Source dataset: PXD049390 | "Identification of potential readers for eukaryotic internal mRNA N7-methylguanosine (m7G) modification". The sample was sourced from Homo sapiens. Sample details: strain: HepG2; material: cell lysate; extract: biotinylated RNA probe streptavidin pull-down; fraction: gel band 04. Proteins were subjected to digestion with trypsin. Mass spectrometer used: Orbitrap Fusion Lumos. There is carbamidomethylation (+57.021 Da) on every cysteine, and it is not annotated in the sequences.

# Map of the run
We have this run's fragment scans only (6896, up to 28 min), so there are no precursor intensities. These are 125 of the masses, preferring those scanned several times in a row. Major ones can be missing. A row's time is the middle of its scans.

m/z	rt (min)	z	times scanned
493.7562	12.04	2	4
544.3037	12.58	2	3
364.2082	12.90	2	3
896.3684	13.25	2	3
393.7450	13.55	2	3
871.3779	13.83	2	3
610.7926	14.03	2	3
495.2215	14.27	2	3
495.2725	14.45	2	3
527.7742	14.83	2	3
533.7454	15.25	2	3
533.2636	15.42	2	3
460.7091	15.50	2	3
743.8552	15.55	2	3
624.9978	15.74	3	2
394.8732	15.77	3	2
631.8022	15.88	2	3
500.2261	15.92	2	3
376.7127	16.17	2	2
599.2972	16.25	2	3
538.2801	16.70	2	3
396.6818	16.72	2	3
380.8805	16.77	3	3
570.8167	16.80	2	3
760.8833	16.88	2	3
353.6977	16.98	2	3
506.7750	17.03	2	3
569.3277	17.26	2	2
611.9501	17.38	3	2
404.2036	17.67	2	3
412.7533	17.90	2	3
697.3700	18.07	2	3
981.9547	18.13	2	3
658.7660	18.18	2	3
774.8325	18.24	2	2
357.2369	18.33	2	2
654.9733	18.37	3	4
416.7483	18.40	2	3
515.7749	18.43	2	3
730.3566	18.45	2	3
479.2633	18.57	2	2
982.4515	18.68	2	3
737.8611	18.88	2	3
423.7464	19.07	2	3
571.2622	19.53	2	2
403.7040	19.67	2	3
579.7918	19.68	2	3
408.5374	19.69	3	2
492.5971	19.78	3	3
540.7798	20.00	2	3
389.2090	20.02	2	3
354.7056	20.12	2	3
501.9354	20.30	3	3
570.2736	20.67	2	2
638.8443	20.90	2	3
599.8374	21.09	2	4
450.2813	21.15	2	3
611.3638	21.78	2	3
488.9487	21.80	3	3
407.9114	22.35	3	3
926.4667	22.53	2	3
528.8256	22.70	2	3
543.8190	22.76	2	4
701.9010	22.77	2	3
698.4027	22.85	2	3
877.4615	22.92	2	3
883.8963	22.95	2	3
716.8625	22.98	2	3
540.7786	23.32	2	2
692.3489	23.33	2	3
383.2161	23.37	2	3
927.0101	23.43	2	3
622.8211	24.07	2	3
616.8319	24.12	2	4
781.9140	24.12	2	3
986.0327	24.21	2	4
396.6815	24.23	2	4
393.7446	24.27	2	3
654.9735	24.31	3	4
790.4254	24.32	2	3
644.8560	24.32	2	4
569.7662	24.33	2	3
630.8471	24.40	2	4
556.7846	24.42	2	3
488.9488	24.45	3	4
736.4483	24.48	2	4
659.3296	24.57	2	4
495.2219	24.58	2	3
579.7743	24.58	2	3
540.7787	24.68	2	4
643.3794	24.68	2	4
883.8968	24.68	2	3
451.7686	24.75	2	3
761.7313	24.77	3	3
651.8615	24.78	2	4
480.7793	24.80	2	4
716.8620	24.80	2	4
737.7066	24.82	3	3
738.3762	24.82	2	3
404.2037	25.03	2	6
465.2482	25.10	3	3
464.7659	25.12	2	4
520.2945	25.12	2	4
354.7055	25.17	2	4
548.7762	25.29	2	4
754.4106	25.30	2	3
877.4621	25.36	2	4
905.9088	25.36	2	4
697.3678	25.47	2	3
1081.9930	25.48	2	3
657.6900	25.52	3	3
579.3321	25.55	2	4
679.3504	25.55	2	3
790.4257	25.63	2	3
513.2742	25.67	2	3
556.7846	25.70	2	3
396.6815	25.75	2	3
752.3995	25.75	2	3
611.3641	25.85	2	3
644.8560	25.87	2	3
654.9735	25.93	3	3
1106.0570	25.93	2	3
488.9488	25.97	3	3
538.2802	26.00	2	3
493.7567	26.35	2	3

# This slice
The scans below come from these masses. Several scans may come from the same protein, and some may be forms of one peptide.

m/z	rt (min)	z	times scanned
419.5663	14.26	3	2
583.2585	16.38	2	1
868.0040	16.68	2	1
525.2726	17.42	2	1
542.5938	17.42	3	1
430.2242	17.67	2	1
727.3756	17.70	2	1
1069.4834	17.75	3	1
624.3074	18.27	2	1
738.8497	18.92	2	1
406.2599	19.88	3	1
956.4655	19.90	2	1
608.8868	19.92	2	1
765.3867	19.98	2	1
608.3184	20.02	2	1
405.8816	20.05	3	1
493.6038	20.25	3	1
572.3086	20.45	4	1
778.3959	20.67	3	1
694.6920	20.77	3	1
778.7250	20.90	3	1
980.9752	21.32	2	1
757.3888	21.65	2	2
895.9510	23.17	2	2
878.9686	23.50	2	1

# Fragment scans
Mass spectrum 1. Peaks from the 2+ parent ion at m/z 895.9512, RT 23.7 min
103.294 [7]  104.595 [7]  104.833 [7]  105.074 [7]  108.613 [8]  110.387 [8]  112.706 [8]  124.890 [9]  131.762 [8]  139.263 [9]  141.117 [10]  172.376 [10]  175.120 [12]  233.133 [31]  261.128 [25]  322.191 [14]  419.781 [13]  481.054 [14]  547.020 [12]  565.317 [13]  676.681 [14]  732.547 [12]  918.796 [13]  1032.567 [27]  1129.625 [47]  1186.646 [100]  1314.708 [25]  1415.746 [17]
Fragment matches: 175.120 [y(1)]; 233.133 [a(2)]; 261.128 [b(2)]; 322.191 [y(2)]; 565.317 [y(10)^2]; 1032.567 [y(9)]; 1129.625 [y(10)]; 1186.646 [y(11)]; 1314.708 [y(12)]; 1415.746 [y(13)]
Peptide matches:
1. M[Oxidation]LDTQGPPGCGLLLFR: 0.99
Source protein: TATA box-binding protein-associated factor RNA polymerase I subunit C (TAF1C, Q15572)

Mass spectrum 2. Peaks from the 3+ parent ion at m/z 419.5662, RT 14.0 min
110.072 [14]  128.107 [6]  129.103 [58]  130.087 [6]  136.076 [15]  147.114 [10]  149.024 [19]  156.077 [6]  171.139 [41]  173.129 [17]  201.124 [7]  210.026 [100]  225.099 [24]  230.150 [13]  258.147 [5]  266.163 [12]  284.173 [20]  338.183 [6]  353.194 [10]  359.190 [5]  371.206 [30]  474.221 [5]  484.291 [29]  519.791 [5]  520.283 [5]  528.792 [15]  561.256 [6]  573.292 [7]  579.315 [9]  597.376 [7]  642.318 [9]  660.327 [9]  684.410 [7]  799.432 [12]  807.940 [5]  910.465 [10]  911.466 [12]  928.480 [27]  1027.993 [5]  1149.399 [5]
Fragment matches: 110.072 [immonium H]; 129.103 [y(1)-H2O]; 130.087 [y(1)-NH3]; 147.114 [y(1)]; 173.129 [a(2)]; 201.124 [b(2)]; 225.099 [int SH]; 230.150 [int TK]; 258.147 [int KE]; 266.163 [y(2)-H2O]; 284.173 [y(2)]; 338.183 [int LSH]; 353.194 [y(3)-H2O]; 371.206 [y(3)]; 474.221 [int TKED]; 484.291 [y(4)]; 519.791 [y(9)-H2O^2]; 520.283 [y(9)-NH3^2]; 528.792 [y(9)^2]; 573.292 [b(5)]; 579.315 [y(10)^2]; 597.376 [y(5)]; 642.318 [b(6)-H2O]; 660.327 [b(6)]; 684.410 [y(6)]; 799.432 [y(7)]; 910.465 [y(8)-H2O]; 928.480 [y(8)]
Peptide matches:
1. VTKEDSLLSHK: 0.99
Source protein: Band 4.1-like protein 5 (EPB41L5, Q9HCM4)

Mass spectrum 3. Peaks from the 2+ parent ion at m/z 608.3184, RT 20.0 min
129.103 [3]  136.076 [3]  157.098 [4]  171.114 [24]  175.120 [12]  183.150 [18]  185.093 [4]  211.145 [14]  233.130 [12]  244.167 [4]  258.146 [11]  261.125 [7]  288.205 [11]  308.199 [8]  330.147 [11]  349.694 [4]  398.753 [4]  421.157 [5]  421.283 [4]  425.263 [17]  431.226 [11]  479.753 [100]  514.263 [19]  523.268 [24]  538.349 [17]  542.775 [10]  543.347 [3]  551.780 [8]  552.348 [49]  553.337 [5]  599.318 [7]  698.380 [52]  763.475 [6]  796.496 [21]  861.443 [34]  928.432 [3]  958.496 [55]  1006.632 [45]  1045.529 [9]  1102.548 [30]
Fragment matches: 136.076 [immonium Y]; 157.098 [int SP-CO]; 171.114 [b(2)]; 175.120 [y(1)]; 185.093 [int SP]; 233.130 [int PY-CO]; 258.146 [b(3)]; 261.125 [int PY]; 288.205 [y(2)]; 349.694 [y(5)^2]; 421.157 [int PYC]; 425.263 [y(3)]; 431.226 [y(6)^2]; 479.753 [y(7)^2]; 514.263 [y(8)-H2O^2]; 523.268 [y(8)^2]; 538.349 [y(4)]; 542.775 [y(9)-H2O^2]; 551.780 [y(9)^2]; 599.318 [precursor-H2O^2]; 698.380 [y(5)]; 861.443 [y(6)]; 928.432 [b(8)]; 958.496 [y(7)]; 1045.529 [y(8)]; 1102.548 [y(9)]
Peptide matches:
1. IGSPYCLHLR: 0.99
Source protein: Band 4.1-like protein 5 (EPB41L5, Q9HCM4)
Likely also present: LPPLPVVEKPK, 2+, precursor 608.89. Ions: 211.145 [b(2)]; 244.167 [y(2)]; 308.199 [b(3)]; 421.283 [b(4)]; 796.496 [y(7)]; 1006.632 [y(9)]

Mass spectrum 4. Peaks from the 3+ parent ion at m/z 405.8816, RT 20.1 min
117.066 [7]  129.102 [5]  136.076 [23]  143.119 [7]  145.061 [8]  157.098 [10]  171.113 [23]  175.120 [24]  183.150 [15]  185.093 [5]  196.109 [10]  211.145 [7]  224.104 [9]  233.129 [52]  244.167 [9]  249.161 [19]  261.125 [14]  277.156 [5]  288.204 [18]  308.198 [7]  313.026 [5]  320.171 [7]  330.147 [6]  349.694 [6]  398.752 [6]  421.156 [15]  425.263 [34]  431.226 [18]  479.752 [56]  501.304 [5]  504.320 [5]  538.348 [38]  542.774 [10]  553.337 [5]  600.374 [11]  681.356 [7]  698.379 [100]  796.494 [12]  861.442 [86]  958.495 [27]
The same neutral mass as scan 3, in a different charge state and at about the same time. Recurring here: scan 3's y(3), y(4), y(5), y(5)^2, y(6), y(6)^2, y(7) and y(7)^2.
Fragment matches: 117.066 [int GS-CO]; 136.076 [immonium Y]; 143.119 [a(2)]; 145.061 [int GS]; 157.098 [int SP-CO]; 171.113 [b(2)]; 175.120 [y(1)]; 185.093 [int SP]; 233.129 [int PY-CO]; 261.125 [int PY]; 288.204 [y(2)]; 320.171 [y(7)^3]; 349.694 [y(5)^2]; 421.156 [int PYC]; 425.263 [y(3)]; 431.226 [y(6)^2]; 479.752 [y(7)^2]; 538.348 [y(4)]; 542.774 [y(9)-H2O^2]; 681.356 [y(5)-NH3]; 698.379 [y(5)]; 861.442 [y(6)]; 958.495 [y(7)]
Peptide matches:
1. IGSPYCLHLR: 0.99
Source protein: Band 4.1-like protein 5 (EPB41L5, Q9HCM4)
Likely also present: LPPLPVVEKPK, 3+, precursor 406.26. Ions: 211.145 [b(2)]; 244.167 [y(2)]; 308.198 [b(3)]; 501.304 [y(4)]; 600.374 [y(5)]; 796.494 [y(7)]

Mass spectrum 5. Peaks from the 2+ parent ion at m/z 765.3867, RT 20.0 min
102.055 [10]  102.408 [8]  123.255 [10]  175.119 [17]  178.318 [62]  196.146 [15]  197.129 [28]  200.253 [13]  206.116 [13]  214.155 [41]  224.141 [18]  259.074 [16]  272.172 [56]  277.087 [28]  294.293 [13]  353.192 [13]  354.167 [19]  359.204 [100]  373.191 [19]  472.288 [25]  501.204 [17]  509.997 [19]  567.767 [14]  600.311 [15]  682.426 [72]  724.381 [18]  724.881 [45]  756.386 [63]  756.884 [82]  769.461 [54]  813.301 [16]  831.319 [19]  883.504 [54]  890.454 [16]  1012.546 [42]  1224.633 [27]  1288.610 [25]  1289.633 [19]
Fragment matches: 102.055 [immonium E]; 175.119 [y(1)]; 214.155 [a(2)]; 224.141 [b(2)-H2O]; 259.074 [int EM[Oxidation]-H2O]; 272.172 [y(2)]; 277.087 [int EM[Oxidation]]; 354.167 [b(3)-NH3]; 359.204 [y(3)]; 472.288 [y(4)]; 501.204 [b(4)-NH3]; 682.426 [y(6)]; 756.386 [precursor-H2O^2]; 756.884 [precursor-H2O^2+i]; 769.461 [y(7)]; 831.319 [b(7)-NH3]; 883.504 [y(8)]; 1012.546 [y(9)]; 1224.633 [y(11)-CH4SO]; 1288.610 [y(11)]
Peptide matches:
1. QLEM[Oxidation]ENSPLLSPR: 0.99
Source protein: Band 4.1-like protein 5 (EPB41L5, Q9HCM4)

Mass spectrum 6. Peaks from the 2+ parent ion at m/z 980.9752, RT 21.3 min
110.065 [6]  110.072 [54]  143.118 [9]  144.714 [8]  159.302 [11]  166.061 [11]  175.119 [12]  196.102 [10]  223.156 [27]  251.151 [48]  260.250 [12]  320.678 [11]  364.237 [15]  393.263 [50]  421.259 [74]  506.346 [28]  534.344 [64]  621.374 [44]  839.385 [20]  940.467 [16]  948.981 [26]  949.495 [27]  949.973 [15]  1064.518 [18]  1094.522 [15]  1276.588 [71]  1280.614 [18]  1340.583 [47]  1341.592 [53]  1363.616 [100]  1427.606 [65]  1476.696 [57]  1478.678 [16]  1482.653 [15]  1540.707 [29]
Fragment matches: 110.072 [immonium H]; 143.118 [a(2)]; 175.119 [y(1)]; 364.237 [int ILH]; 393.263 [a(4)]; 421.259 [b(4)]; 506.346 [a(5)]; 534.344 [b(5)]; 621.374 [b(6)]; 839.385 [y(14)^2]; 948.981 [precursor-CH4SO^2]; 1276.588 [y(11)-CH4SO]; 1340.583 [y(11)]; 1341.592 [y(11)+i]; 1363.616 [y(12)-CH4SO]; 1427.606 [y(12)]; 1476.696 [y(13)-CH4SO]; 1540.707 [y(13)]
Peptide matches:
1. GILHLSPDVYQEM[Oxidation]EASR: 0.90
Source protein: Double-stranded RNA-binding protein Staufen homolog 2 (STAU2, Q9NUL3)

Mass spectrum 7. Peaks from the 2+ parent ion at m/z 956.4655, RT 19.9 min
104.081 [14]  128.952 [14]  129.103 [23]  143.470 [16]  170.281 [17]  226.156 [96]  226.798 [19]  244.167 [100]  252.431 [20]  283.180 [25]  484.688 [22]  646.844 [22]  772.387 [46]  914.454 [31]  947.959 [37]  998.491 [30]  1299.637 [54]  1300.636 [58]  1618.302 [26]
Fragment matches: 129.103 [y(1)-H2O]; 226.156 [y(2)-H2O]; 244.167 [y(2)]; 283.180 [int GPK]; 772.387 [y(7)]; 914.454 [b(9)]; 947.959 [precursor-NH3^2]; 998.491 [y(9)]; 1299.637 [y(12)]; 1300.636 [y(12)+i]
Peptide matches:
1. GWSGPKPGFPEPTN[Deamidated]NTPK: 0.35
2. GWSGPKPGFPEPTNN[Deamidated]TPK: 0.20
3. none of these: 0.45
Positional isomers that this scan does not fully resolve.
Source protein: Double-stranded RNA-binding protein Staufen homolog 2 (STAU2, Q9NUL3), if the peptide is right

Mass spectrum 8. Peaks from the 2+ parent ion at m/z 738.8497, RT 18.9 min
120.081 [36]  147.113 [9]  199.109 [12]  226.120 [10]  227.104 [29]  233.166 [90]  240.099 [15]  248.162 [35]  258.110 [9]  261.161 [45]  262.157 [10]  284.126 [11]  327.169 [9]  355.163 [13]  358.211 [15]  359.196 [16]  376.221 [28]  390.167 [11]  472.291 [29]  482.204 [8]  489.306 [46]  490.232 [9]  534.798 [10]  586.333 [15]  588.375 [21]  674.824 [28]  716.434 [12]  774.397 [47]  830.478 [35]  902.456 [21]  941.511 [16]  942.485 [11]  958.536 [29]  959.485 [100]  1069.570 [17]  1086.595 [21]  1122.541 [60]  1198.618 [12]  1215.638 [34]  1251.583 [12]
Fragment matches: 226.120 [b(3)]; 284.126 [int GPE]; 327.169 [a(4)]; 355.163 [b(4)]; 358.211 [y(3)-NH3]; 390.167 [int PEY]; 472.291 [y(4)]; 586.333 [y(5)]; 674.824 [y(12)^2]; 774.397 [y(7)]; 902.456 [y(8)]; 959.485 [y(9)]; 1122.541 [y(10)]; 1251.583 [y(11)]
Peptide matches:
1. AGPEYGQGMNPISR: 0.99
Source protein: Double-stranded RNA-binding protein Staufen homolog 2 (STAU2, Q9NUL3)
Likely also present: FLEQQNQVLQTK, 2+, precursor 738.40. Ions: 147.113 [y(1)]; 248.162 [y(2)]; 261.161 [b(2)]; 376.221 [y(3)]; 489.306 [y(4)]; 588.375 [y(5)]; 716.434 [y(6)]; 830.478 [y(7)]; 958.536 [y(8)]; 1086.595 [y(9)]; 1215.638 [y(10)]

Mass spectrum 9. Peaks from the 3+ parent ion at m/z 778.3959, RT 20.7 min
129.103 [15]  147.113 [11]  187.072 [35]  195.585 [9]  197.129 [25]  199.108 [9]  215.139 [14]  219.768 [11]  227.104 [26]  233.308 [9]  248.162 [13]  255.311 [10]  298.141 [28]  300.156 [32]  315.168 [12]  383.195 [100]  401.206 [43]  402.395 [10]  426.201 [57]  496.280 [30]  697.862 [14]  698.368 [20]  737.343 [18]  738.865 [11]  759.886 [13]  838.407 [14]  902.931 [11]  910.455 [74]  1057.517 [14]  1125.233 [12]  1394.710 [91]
Fragment matches: 129.103 [y(1)-H2O]; 147.113 [y(1)]; 187.072 [b(2)]; 197.129 [int LT-H2O]; 199.108 [int PE-CO]; 215.139 [int LT]; 227.104 [int PE]; 248.162 [y(2)]; 298.141 [int PEA]; 300.156 [b(3)]; 383.195 [b(4)-H2O]; 401.206 [b(4)]; 426.201 [int PEAQ]; 496.280 [b(5)-H2O]; 697.862 [y(13)^2]; 698.368 [y(13)^2+i]; 910.455 [y(17)^2]; 1394.710 [y(13)]
Peptide matches:
1. DALTLPEAQPQNSENGALHVTK: 0.90
Source protein: TATA box-binding protein-associated factor RNA polymerase I subunit C (TAF1C, Q15572)

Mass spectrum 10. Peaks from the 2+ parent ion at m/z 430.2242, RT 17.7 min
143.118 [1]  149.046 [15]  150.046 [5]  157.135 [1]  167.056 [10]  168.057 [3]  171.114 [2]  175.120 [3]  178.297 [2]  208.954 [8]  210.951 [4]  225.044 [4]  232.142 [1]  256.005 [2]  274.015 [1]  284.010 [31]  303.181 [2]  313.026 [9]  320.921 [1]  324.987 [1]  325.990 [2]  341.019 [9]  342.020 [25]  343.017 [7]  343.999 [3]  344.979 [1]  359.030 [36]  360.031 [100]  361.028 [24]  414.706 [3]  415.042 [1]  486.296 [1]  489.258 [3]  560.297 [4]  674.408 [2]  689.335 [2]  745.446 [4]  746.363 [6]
Fragment matches: 143.118 [a(2)]; 171.114 [b(2)]; 175.120 [y(1)]; 232.142 [y(2)]; 303.181 [y(3)]; 489.258 [y(4)]; 560.297 [y(5)]; 689.335 [y(6)]; 746.363 [y(7)]
Peptide matches:
1. LGEAWAGR: 0.90
Source protein: TATA box-binding protein-associated factor RNA polymerase I subunit C (TAF1C, Q15572)

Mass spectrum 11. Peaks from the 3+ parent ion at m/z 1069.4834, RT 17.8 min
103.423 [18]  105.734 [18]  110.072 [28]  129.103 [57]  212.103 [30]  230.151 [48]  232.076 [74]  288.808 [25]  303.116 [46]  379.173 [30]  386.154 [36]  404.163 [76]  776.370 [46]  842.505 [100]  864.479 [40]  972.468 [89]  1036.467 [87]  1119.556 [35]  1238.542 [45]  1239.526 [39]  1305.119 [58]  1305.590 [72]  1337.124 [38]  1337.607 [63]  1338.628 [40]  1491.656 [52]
Fragment matches: 110.072 [immonium H]; 232.076 [b(2)]; 303.116 [b(3)]; 379.173 [y(3)]; 386.154 [b(4)-H2O]; 404.163 [b(4)]; 776.370 [b(14)^2]; 972.468 [y(9)-CH4SO]; 1036.467 [y(9)]; 1238.542 [y(11)]; 1305.119 [y(24)-CH4SO^2]; 1337.124 [y(24)^2]
Peptide matches:
1. ACATKPEELSVHNNVSTQSN[Deamidated]GSQQAWGM[Oxidation]R picked at isotope +2: 0.80
2. none of these: 0.20
Source protein: Band 4.1-like protein 5 (EPB41L5, Q9HCM4), if the peptide is right

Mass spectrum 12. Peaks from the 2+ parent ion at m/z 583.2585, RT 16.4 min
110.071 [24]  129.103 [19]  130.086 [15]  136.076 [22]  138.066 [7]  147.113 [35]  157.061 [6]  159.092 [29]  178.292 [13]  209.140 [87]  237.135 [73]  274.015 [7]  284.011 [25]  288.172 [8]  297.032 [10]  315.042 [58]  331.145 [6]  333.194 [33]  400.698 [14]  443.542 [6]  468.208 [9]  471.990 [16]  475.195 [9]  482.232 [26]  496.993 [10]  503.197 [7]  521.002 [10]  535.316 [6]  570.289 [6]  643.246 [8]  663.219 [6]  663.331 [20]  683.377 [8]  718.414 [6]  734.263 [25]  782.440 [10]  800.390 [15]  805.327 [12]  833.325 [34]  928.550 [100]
Fragment matches: 110.071 [immonium H]; 129.103 [y(1)-H2O]; 130.086 [y(1)-NH3]; 136.076 [immonium Y]; 147.113 [y(1)]; 159.092 [immonium W]; 331.145 [int CAV]; 333.194 [y(2)]; 400.698 [y(6)^2]; 468.208 [int HCAV]; 475.195 [a(4)]; 482.232 [y(7)^2]; 503.197 [b(4)]; 663.219 [b(5)]; 663.331 [y(5)]; 734.263 [b(6)]; 800.390 [y(6)]; 805.327 [a(7)]; 833.325 [b(7)]
Peptide matches:
1. SDYHCAVWK: 0.99
Source protein: TATA box-binding protein-associated factor RNA polymerase I subunit C (TAF1C, Q15572)

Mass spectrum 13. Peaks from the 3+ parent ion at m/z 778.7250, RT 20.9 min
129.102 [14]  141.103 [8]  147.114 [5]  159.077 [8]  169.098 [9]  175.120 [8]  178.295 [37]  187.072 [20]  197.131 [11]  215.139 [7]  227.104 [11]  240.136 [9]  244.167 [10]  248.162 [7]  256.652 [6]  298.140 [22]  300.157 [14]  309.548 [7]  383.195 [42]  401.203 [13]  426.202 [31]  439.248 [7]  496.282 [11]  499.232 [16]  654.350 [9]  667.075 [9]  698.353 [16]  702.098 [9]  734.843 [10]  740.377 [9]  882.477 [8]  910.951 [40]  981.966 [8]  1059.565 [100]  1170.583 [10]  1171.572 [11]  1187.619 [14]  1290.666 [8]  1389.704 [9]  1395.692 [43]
Compared with scan 9, this peptide measures about 0.99 Da heavier. Recurring here: scan 9's b(2), b(3), b(4), y(1) and y(2). Moved by the same mass, divided by the ion's charge: scan 9's y(13) to 1395.692, y(13)^2 to 698.353, y(17)^2 to 910.951.
Fragment matches: 129.102 [y(1)-H2O]; 147.114 [y(1)]; 159.077 [a(2)]; 187.072 [b(2)]; 248.162 [y(2)]; 298.140 [int PEA]; 300.157 [b(3)]; 383.195 [b(4)-H2O]; 401.203 [b(4)]; 426.202 [int PEAQ]; 496.282 [b(5)-H2O]; 698.353 [y(13)^2]; 740.377 [b(7)]; 910.951 [y(17)^2]; 1170.583 [y(11)]; 1395.692 [y(13)]
Peptide matches:
1. DALTLPEAQPQNSEN[Deamidated]GALHVTK: 0.70
2. DALTLPEAQPQN[Deamidated]SENGALHVTK: 0.15
3. none of these: 0.15
Positional isomers that this scan does not fully resolve.
Source protein: TATA box-binding protein-associated factor RNA polymerase I subunit C (TAF1C, Q15572)

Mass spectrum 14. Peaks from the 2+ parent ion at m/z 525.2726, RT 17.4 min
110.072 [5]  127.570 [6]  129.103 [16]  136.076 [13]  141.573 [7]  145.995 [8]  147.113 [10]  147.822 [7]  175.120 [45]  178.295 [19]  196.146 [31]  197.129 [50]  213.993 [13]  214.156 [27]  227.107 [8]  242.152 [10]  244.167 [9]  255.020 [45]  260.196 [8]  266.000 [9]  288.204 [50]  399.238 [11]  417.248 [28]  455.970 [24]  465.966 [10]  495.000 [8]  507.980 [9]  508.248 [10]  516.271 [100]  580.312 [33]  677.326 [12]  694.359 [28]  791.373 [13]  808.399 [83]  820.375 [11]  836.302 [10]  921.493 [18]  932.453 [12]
Fragment matches: 136.076 [immonium Y]; 175.120 [y(1)]; 214.156 [a(2)]; 242.152 [b(2)]; 288.204 [y(2)]; 399.238 [y(3)-H2O]; 417.248 [y(3)]; 516.271 [precursor-H2O^2]; 580.312 [y(4)]; 677.326 [y(5)-NH3]; 694.359 [y(5)]; 791.373 [y(6)-NH3]; 808.399 [y(6)]; 921.493 [y(7)]
Peptide matches:
1. QLNNYEIR: 0.99
Source protein: APOBEC1 complementation factor (A1CF, Q9NQ94)

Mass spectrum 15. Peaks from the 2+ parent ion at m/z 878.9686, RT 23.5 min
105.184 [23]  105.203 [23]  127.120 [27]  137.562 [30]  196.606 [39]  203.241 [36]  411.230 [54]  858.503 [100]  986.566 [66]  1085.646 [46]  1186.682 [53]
Fragment matches: 411.230 [b(4)]; 858.503 [y(8)]; 986.566 [y(9)]; 1085.646 [y(10)]; 1186.682 [y(11)]
Peptide matches:
1. [Gln->pyro-Glu]-QVVTCTVQGETLLAVR: 0.90
Source protein: a variant or close relative of TATA box-binding protein-associated factor RNA polymerase I subunit C (TAF1C, Q15572)

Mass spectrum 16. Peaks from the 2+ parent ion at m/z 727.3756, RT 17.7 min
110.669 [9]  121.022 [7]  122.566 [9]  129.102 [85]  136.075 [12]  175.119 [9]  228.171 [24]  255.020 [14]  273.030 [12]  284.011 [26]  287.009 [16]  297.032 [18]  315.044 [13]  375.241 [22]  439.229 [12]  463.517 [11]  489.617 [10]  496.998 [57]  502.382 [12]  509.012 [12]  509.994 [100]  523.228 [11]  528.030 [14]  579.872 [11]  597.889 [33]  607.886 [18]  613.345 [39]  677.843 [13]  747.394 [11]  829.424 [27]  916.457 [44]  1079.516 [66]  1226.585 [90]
Fragment matches: 136.075 [immonium Y]; 175.119 [y(1)]; 228.171 [b(2)]; 375.241 [b(3)]; 439.229 [int PNNL]; 613.345 [y(5)]; 677.843 [y(11)^2]; 829.424 [y(7)]; 916.457 [y(8)]; 1079.516 [y(9)]; 1226.585 [y(10)]
Peptide matches:
1. VKFYSSEPNNLR: 0.99
Source protein: Band 4.1-like protein 5 (EPB41L5, Q9HCM4)

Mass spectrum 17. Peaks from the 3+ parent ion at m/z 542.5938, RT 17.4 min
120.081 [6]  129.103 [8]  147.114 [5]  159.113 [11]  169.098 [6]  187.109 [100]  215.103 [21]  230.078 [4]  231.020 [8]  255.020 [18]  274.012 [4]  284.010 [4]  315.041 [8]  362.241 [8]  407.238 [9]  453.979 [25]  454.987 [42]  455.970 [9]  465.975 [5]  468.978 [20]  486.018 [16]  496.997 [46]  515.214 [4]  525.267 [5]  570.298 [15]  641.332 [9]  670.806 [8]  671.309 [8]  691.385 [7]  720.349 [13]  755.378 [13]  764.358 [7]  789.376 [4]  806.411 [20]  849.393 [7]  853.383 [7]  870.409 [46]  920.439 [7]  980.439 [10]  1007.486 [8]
Fragment matches: 120.081 [immonium F]; 129.103 [y(1)-H2O]; 147.114 [y(1)]; 159.113 [a(2)]; 169.098 [b(2)-H2O]; 187.109 [b(2)]; 362.241 [y(3)]; 670.806 [y(13)^2]; 671.309 [y(13)^2+i]; 720.349 [y(7)]; 849.393 [y(8)]; 920.439 [y(9)]
Peptide matches:
1. VSVGEFSAEGEGN[Deamidated]SKK: 0.85
2. none of these: 0.15
Source protein: Double-stranded RNA-binding protein Staufen homolog 2 (STAU2, Q9NUL3)

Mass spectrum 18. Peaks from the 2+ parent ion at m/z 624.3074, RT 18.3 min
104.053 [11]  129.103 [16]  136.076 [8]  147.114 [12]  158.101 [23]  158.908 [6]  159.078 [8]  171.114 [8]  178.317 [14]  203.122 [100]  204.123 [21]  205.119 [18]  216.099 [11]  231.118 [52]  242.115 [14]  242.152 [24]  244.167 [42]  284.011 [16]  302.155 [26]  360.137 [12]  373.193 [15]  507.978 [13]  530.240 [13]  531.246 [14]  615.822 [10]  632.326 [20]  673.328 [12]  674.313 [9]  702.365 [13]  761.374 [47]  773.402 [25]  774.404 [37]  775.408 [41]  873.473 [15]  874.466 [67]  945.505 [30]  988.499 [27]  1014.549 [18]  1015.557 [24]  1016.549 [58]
Fragment matches: 129.103 [y(1)-H2O]; 147.114 [y(1)]; 159.078 [b(2)]; 242.115 [b(3)-H2O]; 632.326 [y(5)]; 761.374 [y(6)]; 874.466 [y(7)]; 988.499 [y(8)]
Peptide matches:
1. ASTNLQ[Deamidated]DQLEK: 0.95
Source protein: Double-stranded RNA-binding protein Staufen homolog 2 (STAU2, Q9NUL3)

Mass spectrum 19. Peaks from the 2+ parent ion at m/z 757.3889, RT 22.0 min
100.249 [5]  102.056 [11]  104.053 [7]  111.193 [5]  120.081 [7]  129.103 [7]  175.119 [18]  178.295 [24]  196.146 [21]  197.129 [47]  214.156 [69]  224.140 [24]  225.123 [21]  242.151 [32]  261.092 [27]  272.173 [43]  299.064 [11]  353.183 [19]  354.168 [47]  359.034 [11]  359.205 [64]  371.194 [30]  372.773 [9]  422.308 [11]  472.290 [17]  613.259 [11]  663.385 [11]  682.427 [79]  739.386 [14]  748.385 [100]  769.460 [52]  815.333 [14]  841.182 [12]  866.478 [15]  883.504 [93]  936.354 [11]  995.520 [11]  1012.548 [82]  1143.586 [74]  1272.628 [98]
Relative to scan 5, the neutral mass is about 16.00 Da lighter. The peaks in common include scan 5's y(1), y(2), y(3), y(4), y(6), y(7), y(8) and y(9). Shifted by that mass: scan 5's y(11) to 1272.628.
Fragment matches: 102.056 [immonium E]; 104.053 [immonium M]; 175.119 [y(1)]; 214.156 [a(2)]; 224.140 [b(2)-H2O]; 225.123 [b(2)-NH3]; 242.151 [b(2)]; 261.092 [int EM]; 272.173 [y(2)]; 353.183 [b(3)-H2O]; 354.168 [b(3)-NH3]; 359.205 [y(3)]; 371.194 [b(3)]; 472.290 [y(4)]; 682.427 [y(6)]; 748.385 [precursor-H2O^2]; 769.460 [y(7)]; 815.333 [b(7)-NH3]; 866.478 [y(8)-NH3]; 883.504 [y(8)]; 995.520 [y(9)-NH3]; 1012.548 [y(9)]; 1143.586 [y(10)]; 1272.628 [y(11)]
Peptide matches:
1. QLEMENSPLLSPR: 0.99
Source protein: Band 4.1-like protein 5 (EPB41L5, Q9HCM4)

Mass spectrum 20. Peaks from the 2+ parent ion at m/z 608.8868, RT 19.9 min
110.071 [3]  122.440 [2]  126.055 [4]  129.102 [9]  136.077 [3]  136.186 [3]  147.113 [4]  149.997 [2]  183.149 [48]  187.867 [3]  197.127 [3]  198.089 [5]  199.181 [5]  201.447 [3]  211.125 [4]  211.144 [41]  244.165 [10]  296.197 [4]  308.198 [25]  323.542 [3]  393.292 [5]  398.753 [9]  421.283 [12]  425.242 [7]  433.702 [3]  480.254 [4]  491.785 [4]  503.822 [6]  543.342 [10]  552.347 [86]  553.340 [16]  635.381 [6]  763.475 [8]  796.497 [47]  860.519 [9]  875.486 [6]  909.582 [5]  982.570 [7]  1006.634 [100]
Fragment matches: 129.102 [y(1)-H2O]; 147.113 [y(1)]; 183.149 [a(2)]; 197.127 [int PV]; 211.144 [b(2)]; 244.165 [y(2)]; 296.197 [int PVV]; 308.198 [b(3)]; 398.753 [y(7)^2]; 421.283 [b(4)]; 425.242 [int PVVE]; 503.822 [y(9)^2]; 543.342 [y(10)-H2O^2]; 552.347 [y(10)^2]; 553.340 [int PVVEK]; 635.381 [int PLPVVE]; 796.497 [y(7)]; 909.582 [y(8)]; 1006.634 [y(9)]
Peptide matches:
1. LPPLPVVEKPK: 0.99
Source protein: Double-stranded RNA-binding protein Staufen homolog 2 (STAU2, Q9NUL3)

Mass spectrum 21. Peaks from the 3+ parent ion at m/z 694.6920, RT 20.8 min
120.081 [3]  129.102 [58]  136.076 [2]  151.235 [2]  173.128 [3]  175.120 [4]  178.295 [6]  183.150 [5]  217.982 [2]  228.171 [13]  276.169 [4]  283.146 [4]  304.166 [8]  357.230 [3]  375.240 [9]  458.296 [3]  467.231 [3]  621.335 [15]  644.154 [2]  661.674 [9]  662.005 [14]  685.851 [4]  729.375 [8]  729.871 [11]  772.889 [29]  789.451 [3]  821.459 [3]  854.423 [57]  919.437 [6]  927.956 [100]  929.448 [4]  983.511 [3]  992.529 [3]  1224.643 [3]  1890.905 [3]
Relative to scan 16, the neutral mass is about 628.32 Da heavier. Recurring here: that scan's b(2), b(3) and y(1).
Fragment matches: 120.081 [immonium F]; 136.076 [immonium Y]; 175.120 [y(1)]; 228.171 [b(2)]; 276.169 [y(2)]; 304.166 [b(5)-H2O^2]; 357.230 [b(3)-H2O]; 375.240 [b(3)]; 621.335 [y(10)^2]; 661.674 [y(16)^3]; 662.005 [y(16)^3+i]; 685.851 [y(11)^2]; 729.375 [y(12)^2]; 729.871 [y(12)^2+i]; 772.889 [y(13)^2]; 854.423 [y(14)^2]; 919.437 [y(15)-NH3^2]; 927.956 [y(15)^2]; 1224.643 [y(10)-NH3]
Peptide matches:
1. VKFYSSEPNNLREELTR: 0.99
Source protein: Band 4.1-like protein 5 (EPB41L5, Q9HCM4)

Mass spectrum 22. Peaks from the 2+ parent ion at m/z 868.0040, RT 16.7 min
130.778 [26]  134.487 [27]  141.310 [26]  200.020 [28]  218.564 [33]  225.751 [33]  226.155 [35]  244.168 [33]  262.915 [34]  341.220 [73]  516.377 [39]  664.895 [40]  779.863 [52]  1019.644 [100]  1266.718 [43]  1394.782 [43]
Fragment matches: 226.155 [y(2)-H2O]; 244.168 [y(2)]; 341.220 [y(3)]; 1019.644 [y(9)]; 1266.718 [b(12)]; 1394.782 [b(13)]
Peptide matches:
1. ALTESTLPKPVQ[Deamidated]KPPK: 0.65
2. none of these: 0.35
Source protein: Double-stranded RNA-binding protein Staufen homolog 2 (STAU2, Q9NUL3), if the peptide is right

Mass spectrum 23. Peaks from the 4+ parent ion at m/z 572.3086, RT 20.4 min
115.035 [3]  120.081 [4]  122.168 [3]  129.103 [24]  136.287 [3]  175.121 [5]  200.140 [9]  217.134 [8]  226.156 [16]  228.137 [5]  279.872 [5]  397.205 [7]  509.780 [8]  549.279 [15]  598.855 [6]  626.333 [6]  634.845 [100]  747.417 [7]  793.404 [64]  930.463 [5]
Fragment matches: 120.081 [immonium F]; 175.121 [y(1)]; 226.156 [int PK]; 397.205 [y(6)^2]; 509.780 [y(8)^2]; 549.279 [y(4)]; 626.333 [b(11)-NH3^2]; 634.845 [b(11)^2]; 747.417 [b(13)^2]; 793.404 [y(6)]
Peptide matches:
1. RGEPAIYRPLDPKPFPNYR: 0.60
2. none of these: 0.40
Source protein: Double-stranded RNA-binding protein Staufen homolog 2 (STAU2, Q9NUL3), if the peptide is right

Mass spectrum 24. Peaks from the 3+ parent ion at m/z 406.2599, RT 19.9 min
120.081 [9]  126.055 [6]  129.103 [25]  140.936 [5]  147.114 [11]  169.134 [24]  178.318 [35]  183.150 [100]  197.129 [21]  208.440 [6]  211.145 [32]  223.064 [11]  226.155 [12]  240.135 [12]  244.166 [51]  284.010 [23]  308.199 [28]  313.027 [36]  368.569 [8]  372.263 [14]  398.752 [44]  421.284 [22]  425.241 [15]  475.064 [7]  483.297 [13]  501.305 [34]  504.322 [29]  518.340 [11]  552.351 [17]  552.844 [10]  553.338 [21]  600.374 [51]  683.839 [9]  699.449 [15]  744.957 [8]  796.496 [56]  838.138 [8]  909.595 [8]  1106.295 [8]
Same neutral mass as scan 20, at another charge and at about the same time. Recurring here: that scan's b(2), b(3), b(4), y(1), y(2), y(7), y(7)^2 and y(10)^2.
Fragment matches: 129.103 [y(1)-H2O]; 147.114 [y(1)]; 169.134 [int PV-CO]; 183.150 [a(2)]; 197.129 [int PV]; 211.145 [b(2)]; 226.155 [y(2)-H2O]; 244.166 [y(2)]; 308.199 [b(3)]; 368.569 [y(10)^3]; 372.263 [y(3)]; 398.752 [y(7)^2]; 421.284 [b(4)]; 425.241 [int PVVE]; 483.297 [y(4)-H2O]; 501.305 [y(4)]; 504.322 [int PPLPV]; 518.340 [b(5)]; 552.351 [y(10)^2]; 553.338 [int PVVEK]; 600.374 [y(5)]; 699.449 [y(6)]; 796.496 [y(7)]
Peptide matches:
1. LPPLPVVEKPK: 0.99
Source protein: Double-stranded RNA-binding protein Staufen homolog 2 (STAU2, Q9NUL3)

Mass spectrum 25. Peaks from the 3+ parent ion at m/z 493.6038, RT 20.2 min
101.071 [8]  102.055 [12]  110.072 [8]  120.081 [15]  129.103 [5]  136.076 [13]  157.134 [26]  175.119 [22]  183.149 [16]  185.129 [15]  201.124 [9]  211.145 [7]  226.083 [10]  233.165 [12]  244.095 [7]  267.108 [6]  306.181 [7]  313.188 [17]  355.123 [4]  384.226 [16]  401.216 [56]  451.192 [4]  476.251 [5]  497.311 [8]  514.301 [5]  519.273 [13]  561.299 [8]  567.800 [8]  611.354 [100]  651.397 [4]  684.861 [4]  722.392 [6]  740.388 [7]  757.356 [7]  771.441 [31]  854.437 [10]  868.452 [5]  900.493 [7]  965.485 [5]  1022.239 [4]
Fragment matches: 101.071 [immonium Q]; 102.055 [immonium E]; 157.134 [a(2)]; 175.119 [y(1)]; 183.149 [int PI-CO]; 185.129 [b(2)]; 211.145 [int PI]; 226.083 [int NE-H2O]; 244.095 [int NE]; 306.181 [y(5)^2]; 313.188 [b(3)]; 384.226 [b(4)]; 401.216 [y(3)]; 497.311 [b(5)]; 514.301 [y(4)]; 611.354 [y(5)]; 722.392 [b(7)-NH3]; 854.437 [y(7)]; 868.452 [b(8)]
Peptide matches:
1. ALQALQNEPIPER: 0.99
Source protein: Double-stranded RNA-binding protein Staufen homolog 2 (STAU2, Q9NUL3)

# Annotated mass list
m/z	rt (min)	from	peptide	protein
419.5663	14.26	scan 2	VTKEDSLLSHK	EPB41L5
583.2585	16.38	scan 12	SDYHCAVWK	TAF1C
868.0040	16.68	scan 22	ALTESTLPKPVQ[Deamidated]KPPK (uncertain)	STAU2, if the peptide is right
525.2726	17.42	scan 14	QLNNYEIR	A1CF
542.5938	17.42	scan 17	VSVGEFSAEGEGN[Deamidated]SKK	STAU2
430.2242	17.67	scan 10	LGEAWAGR	TAF1C
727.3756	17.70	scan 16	VKFYSSEPNNLR	EPB41L5
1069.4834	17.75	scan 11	ACATKPEELSVHNNVSTQSN[Deamidated]GSQQAWGM[Oxidation]R picked at isotope +2 (uncertain)	EPB41L5, if the peptide is right
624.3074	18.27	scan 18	ASTNLQ[Deamidated]DQLEK	STAU2
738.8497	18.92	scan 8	AGPEYGQGMNPISR	STAU2
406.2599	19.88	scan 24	LPPLPVVEKPK	STAU2
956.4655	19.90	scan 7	GWSGPKPGFPEPTN[Deamidated]NTPK (only a guess)	STAU2, if the peptide is right
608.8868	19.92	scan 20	LPPLPVVEKPK	STAU2
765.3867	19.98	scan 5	QLEM[Oxidation]ENSPLLSPR	EPB41L5
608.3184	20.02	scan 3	IGSPYCLHLR	EPB41L5
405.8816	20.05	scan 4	IGSPYCLHLR	EPB41L5
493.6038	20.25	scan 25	ALQALQNEPIPER	STAU2
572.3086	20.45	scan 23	RGEPAIYRPLDPKPFPNYR (uncertain)	STAU2, if the peptide is right
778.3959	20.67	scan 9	DALTLPEAQPQNSENGALHVTK	TAF1C
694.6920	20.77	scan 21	VKFYSSEPNNLREELTR	EPB41L5
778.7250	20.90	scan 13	DALTLPEAQPQNSEN[Deamidated]GALHVTK (site uncertain)	TAF1C
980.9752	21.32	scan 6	GILHLSPDVYQEM[Oxidation]EASR	STAU2
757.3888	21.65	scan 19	QLEMENSPLLSPR	EPB41L5
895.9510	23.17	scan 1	M[Oxidation]LDTQGPPGCGLLLFR	TAF1C
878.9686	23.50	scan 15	[Gln->pyro-Glu]-QVVTCTVQGETLLAVR	a variant or close relative of TAF1C

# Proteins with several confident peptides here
- Scans 1, 9, 10, 12, 13 and 15: 5 peptides of TATA box-binding protein-associated factor RNA polymerase I subunit C (TAF1C, Q15572) or of its close relatives.
- Scans 2, 3, 4, 5, 16, 19 and 21: 5 peptides of Band 4.1-like protein 5 (EPB41L5, Q9HCM4). These scans cover residues 110-136, 511-523 and 577-587 of its 733 residues. Scan 11 may belong here too.
- Scans 6, 8, 17, 18, 20, 24 and 25: 6 peptides of Double-stranded RNA-binding protein Staufen homolog 2 (STAU2, Q9NUL3). These scans cover residues 175-187, 243-258, 275-285, 298-311, 377-387 and 411-427 of its 570 residues. Scans 7, 22 and 23 may belong here too.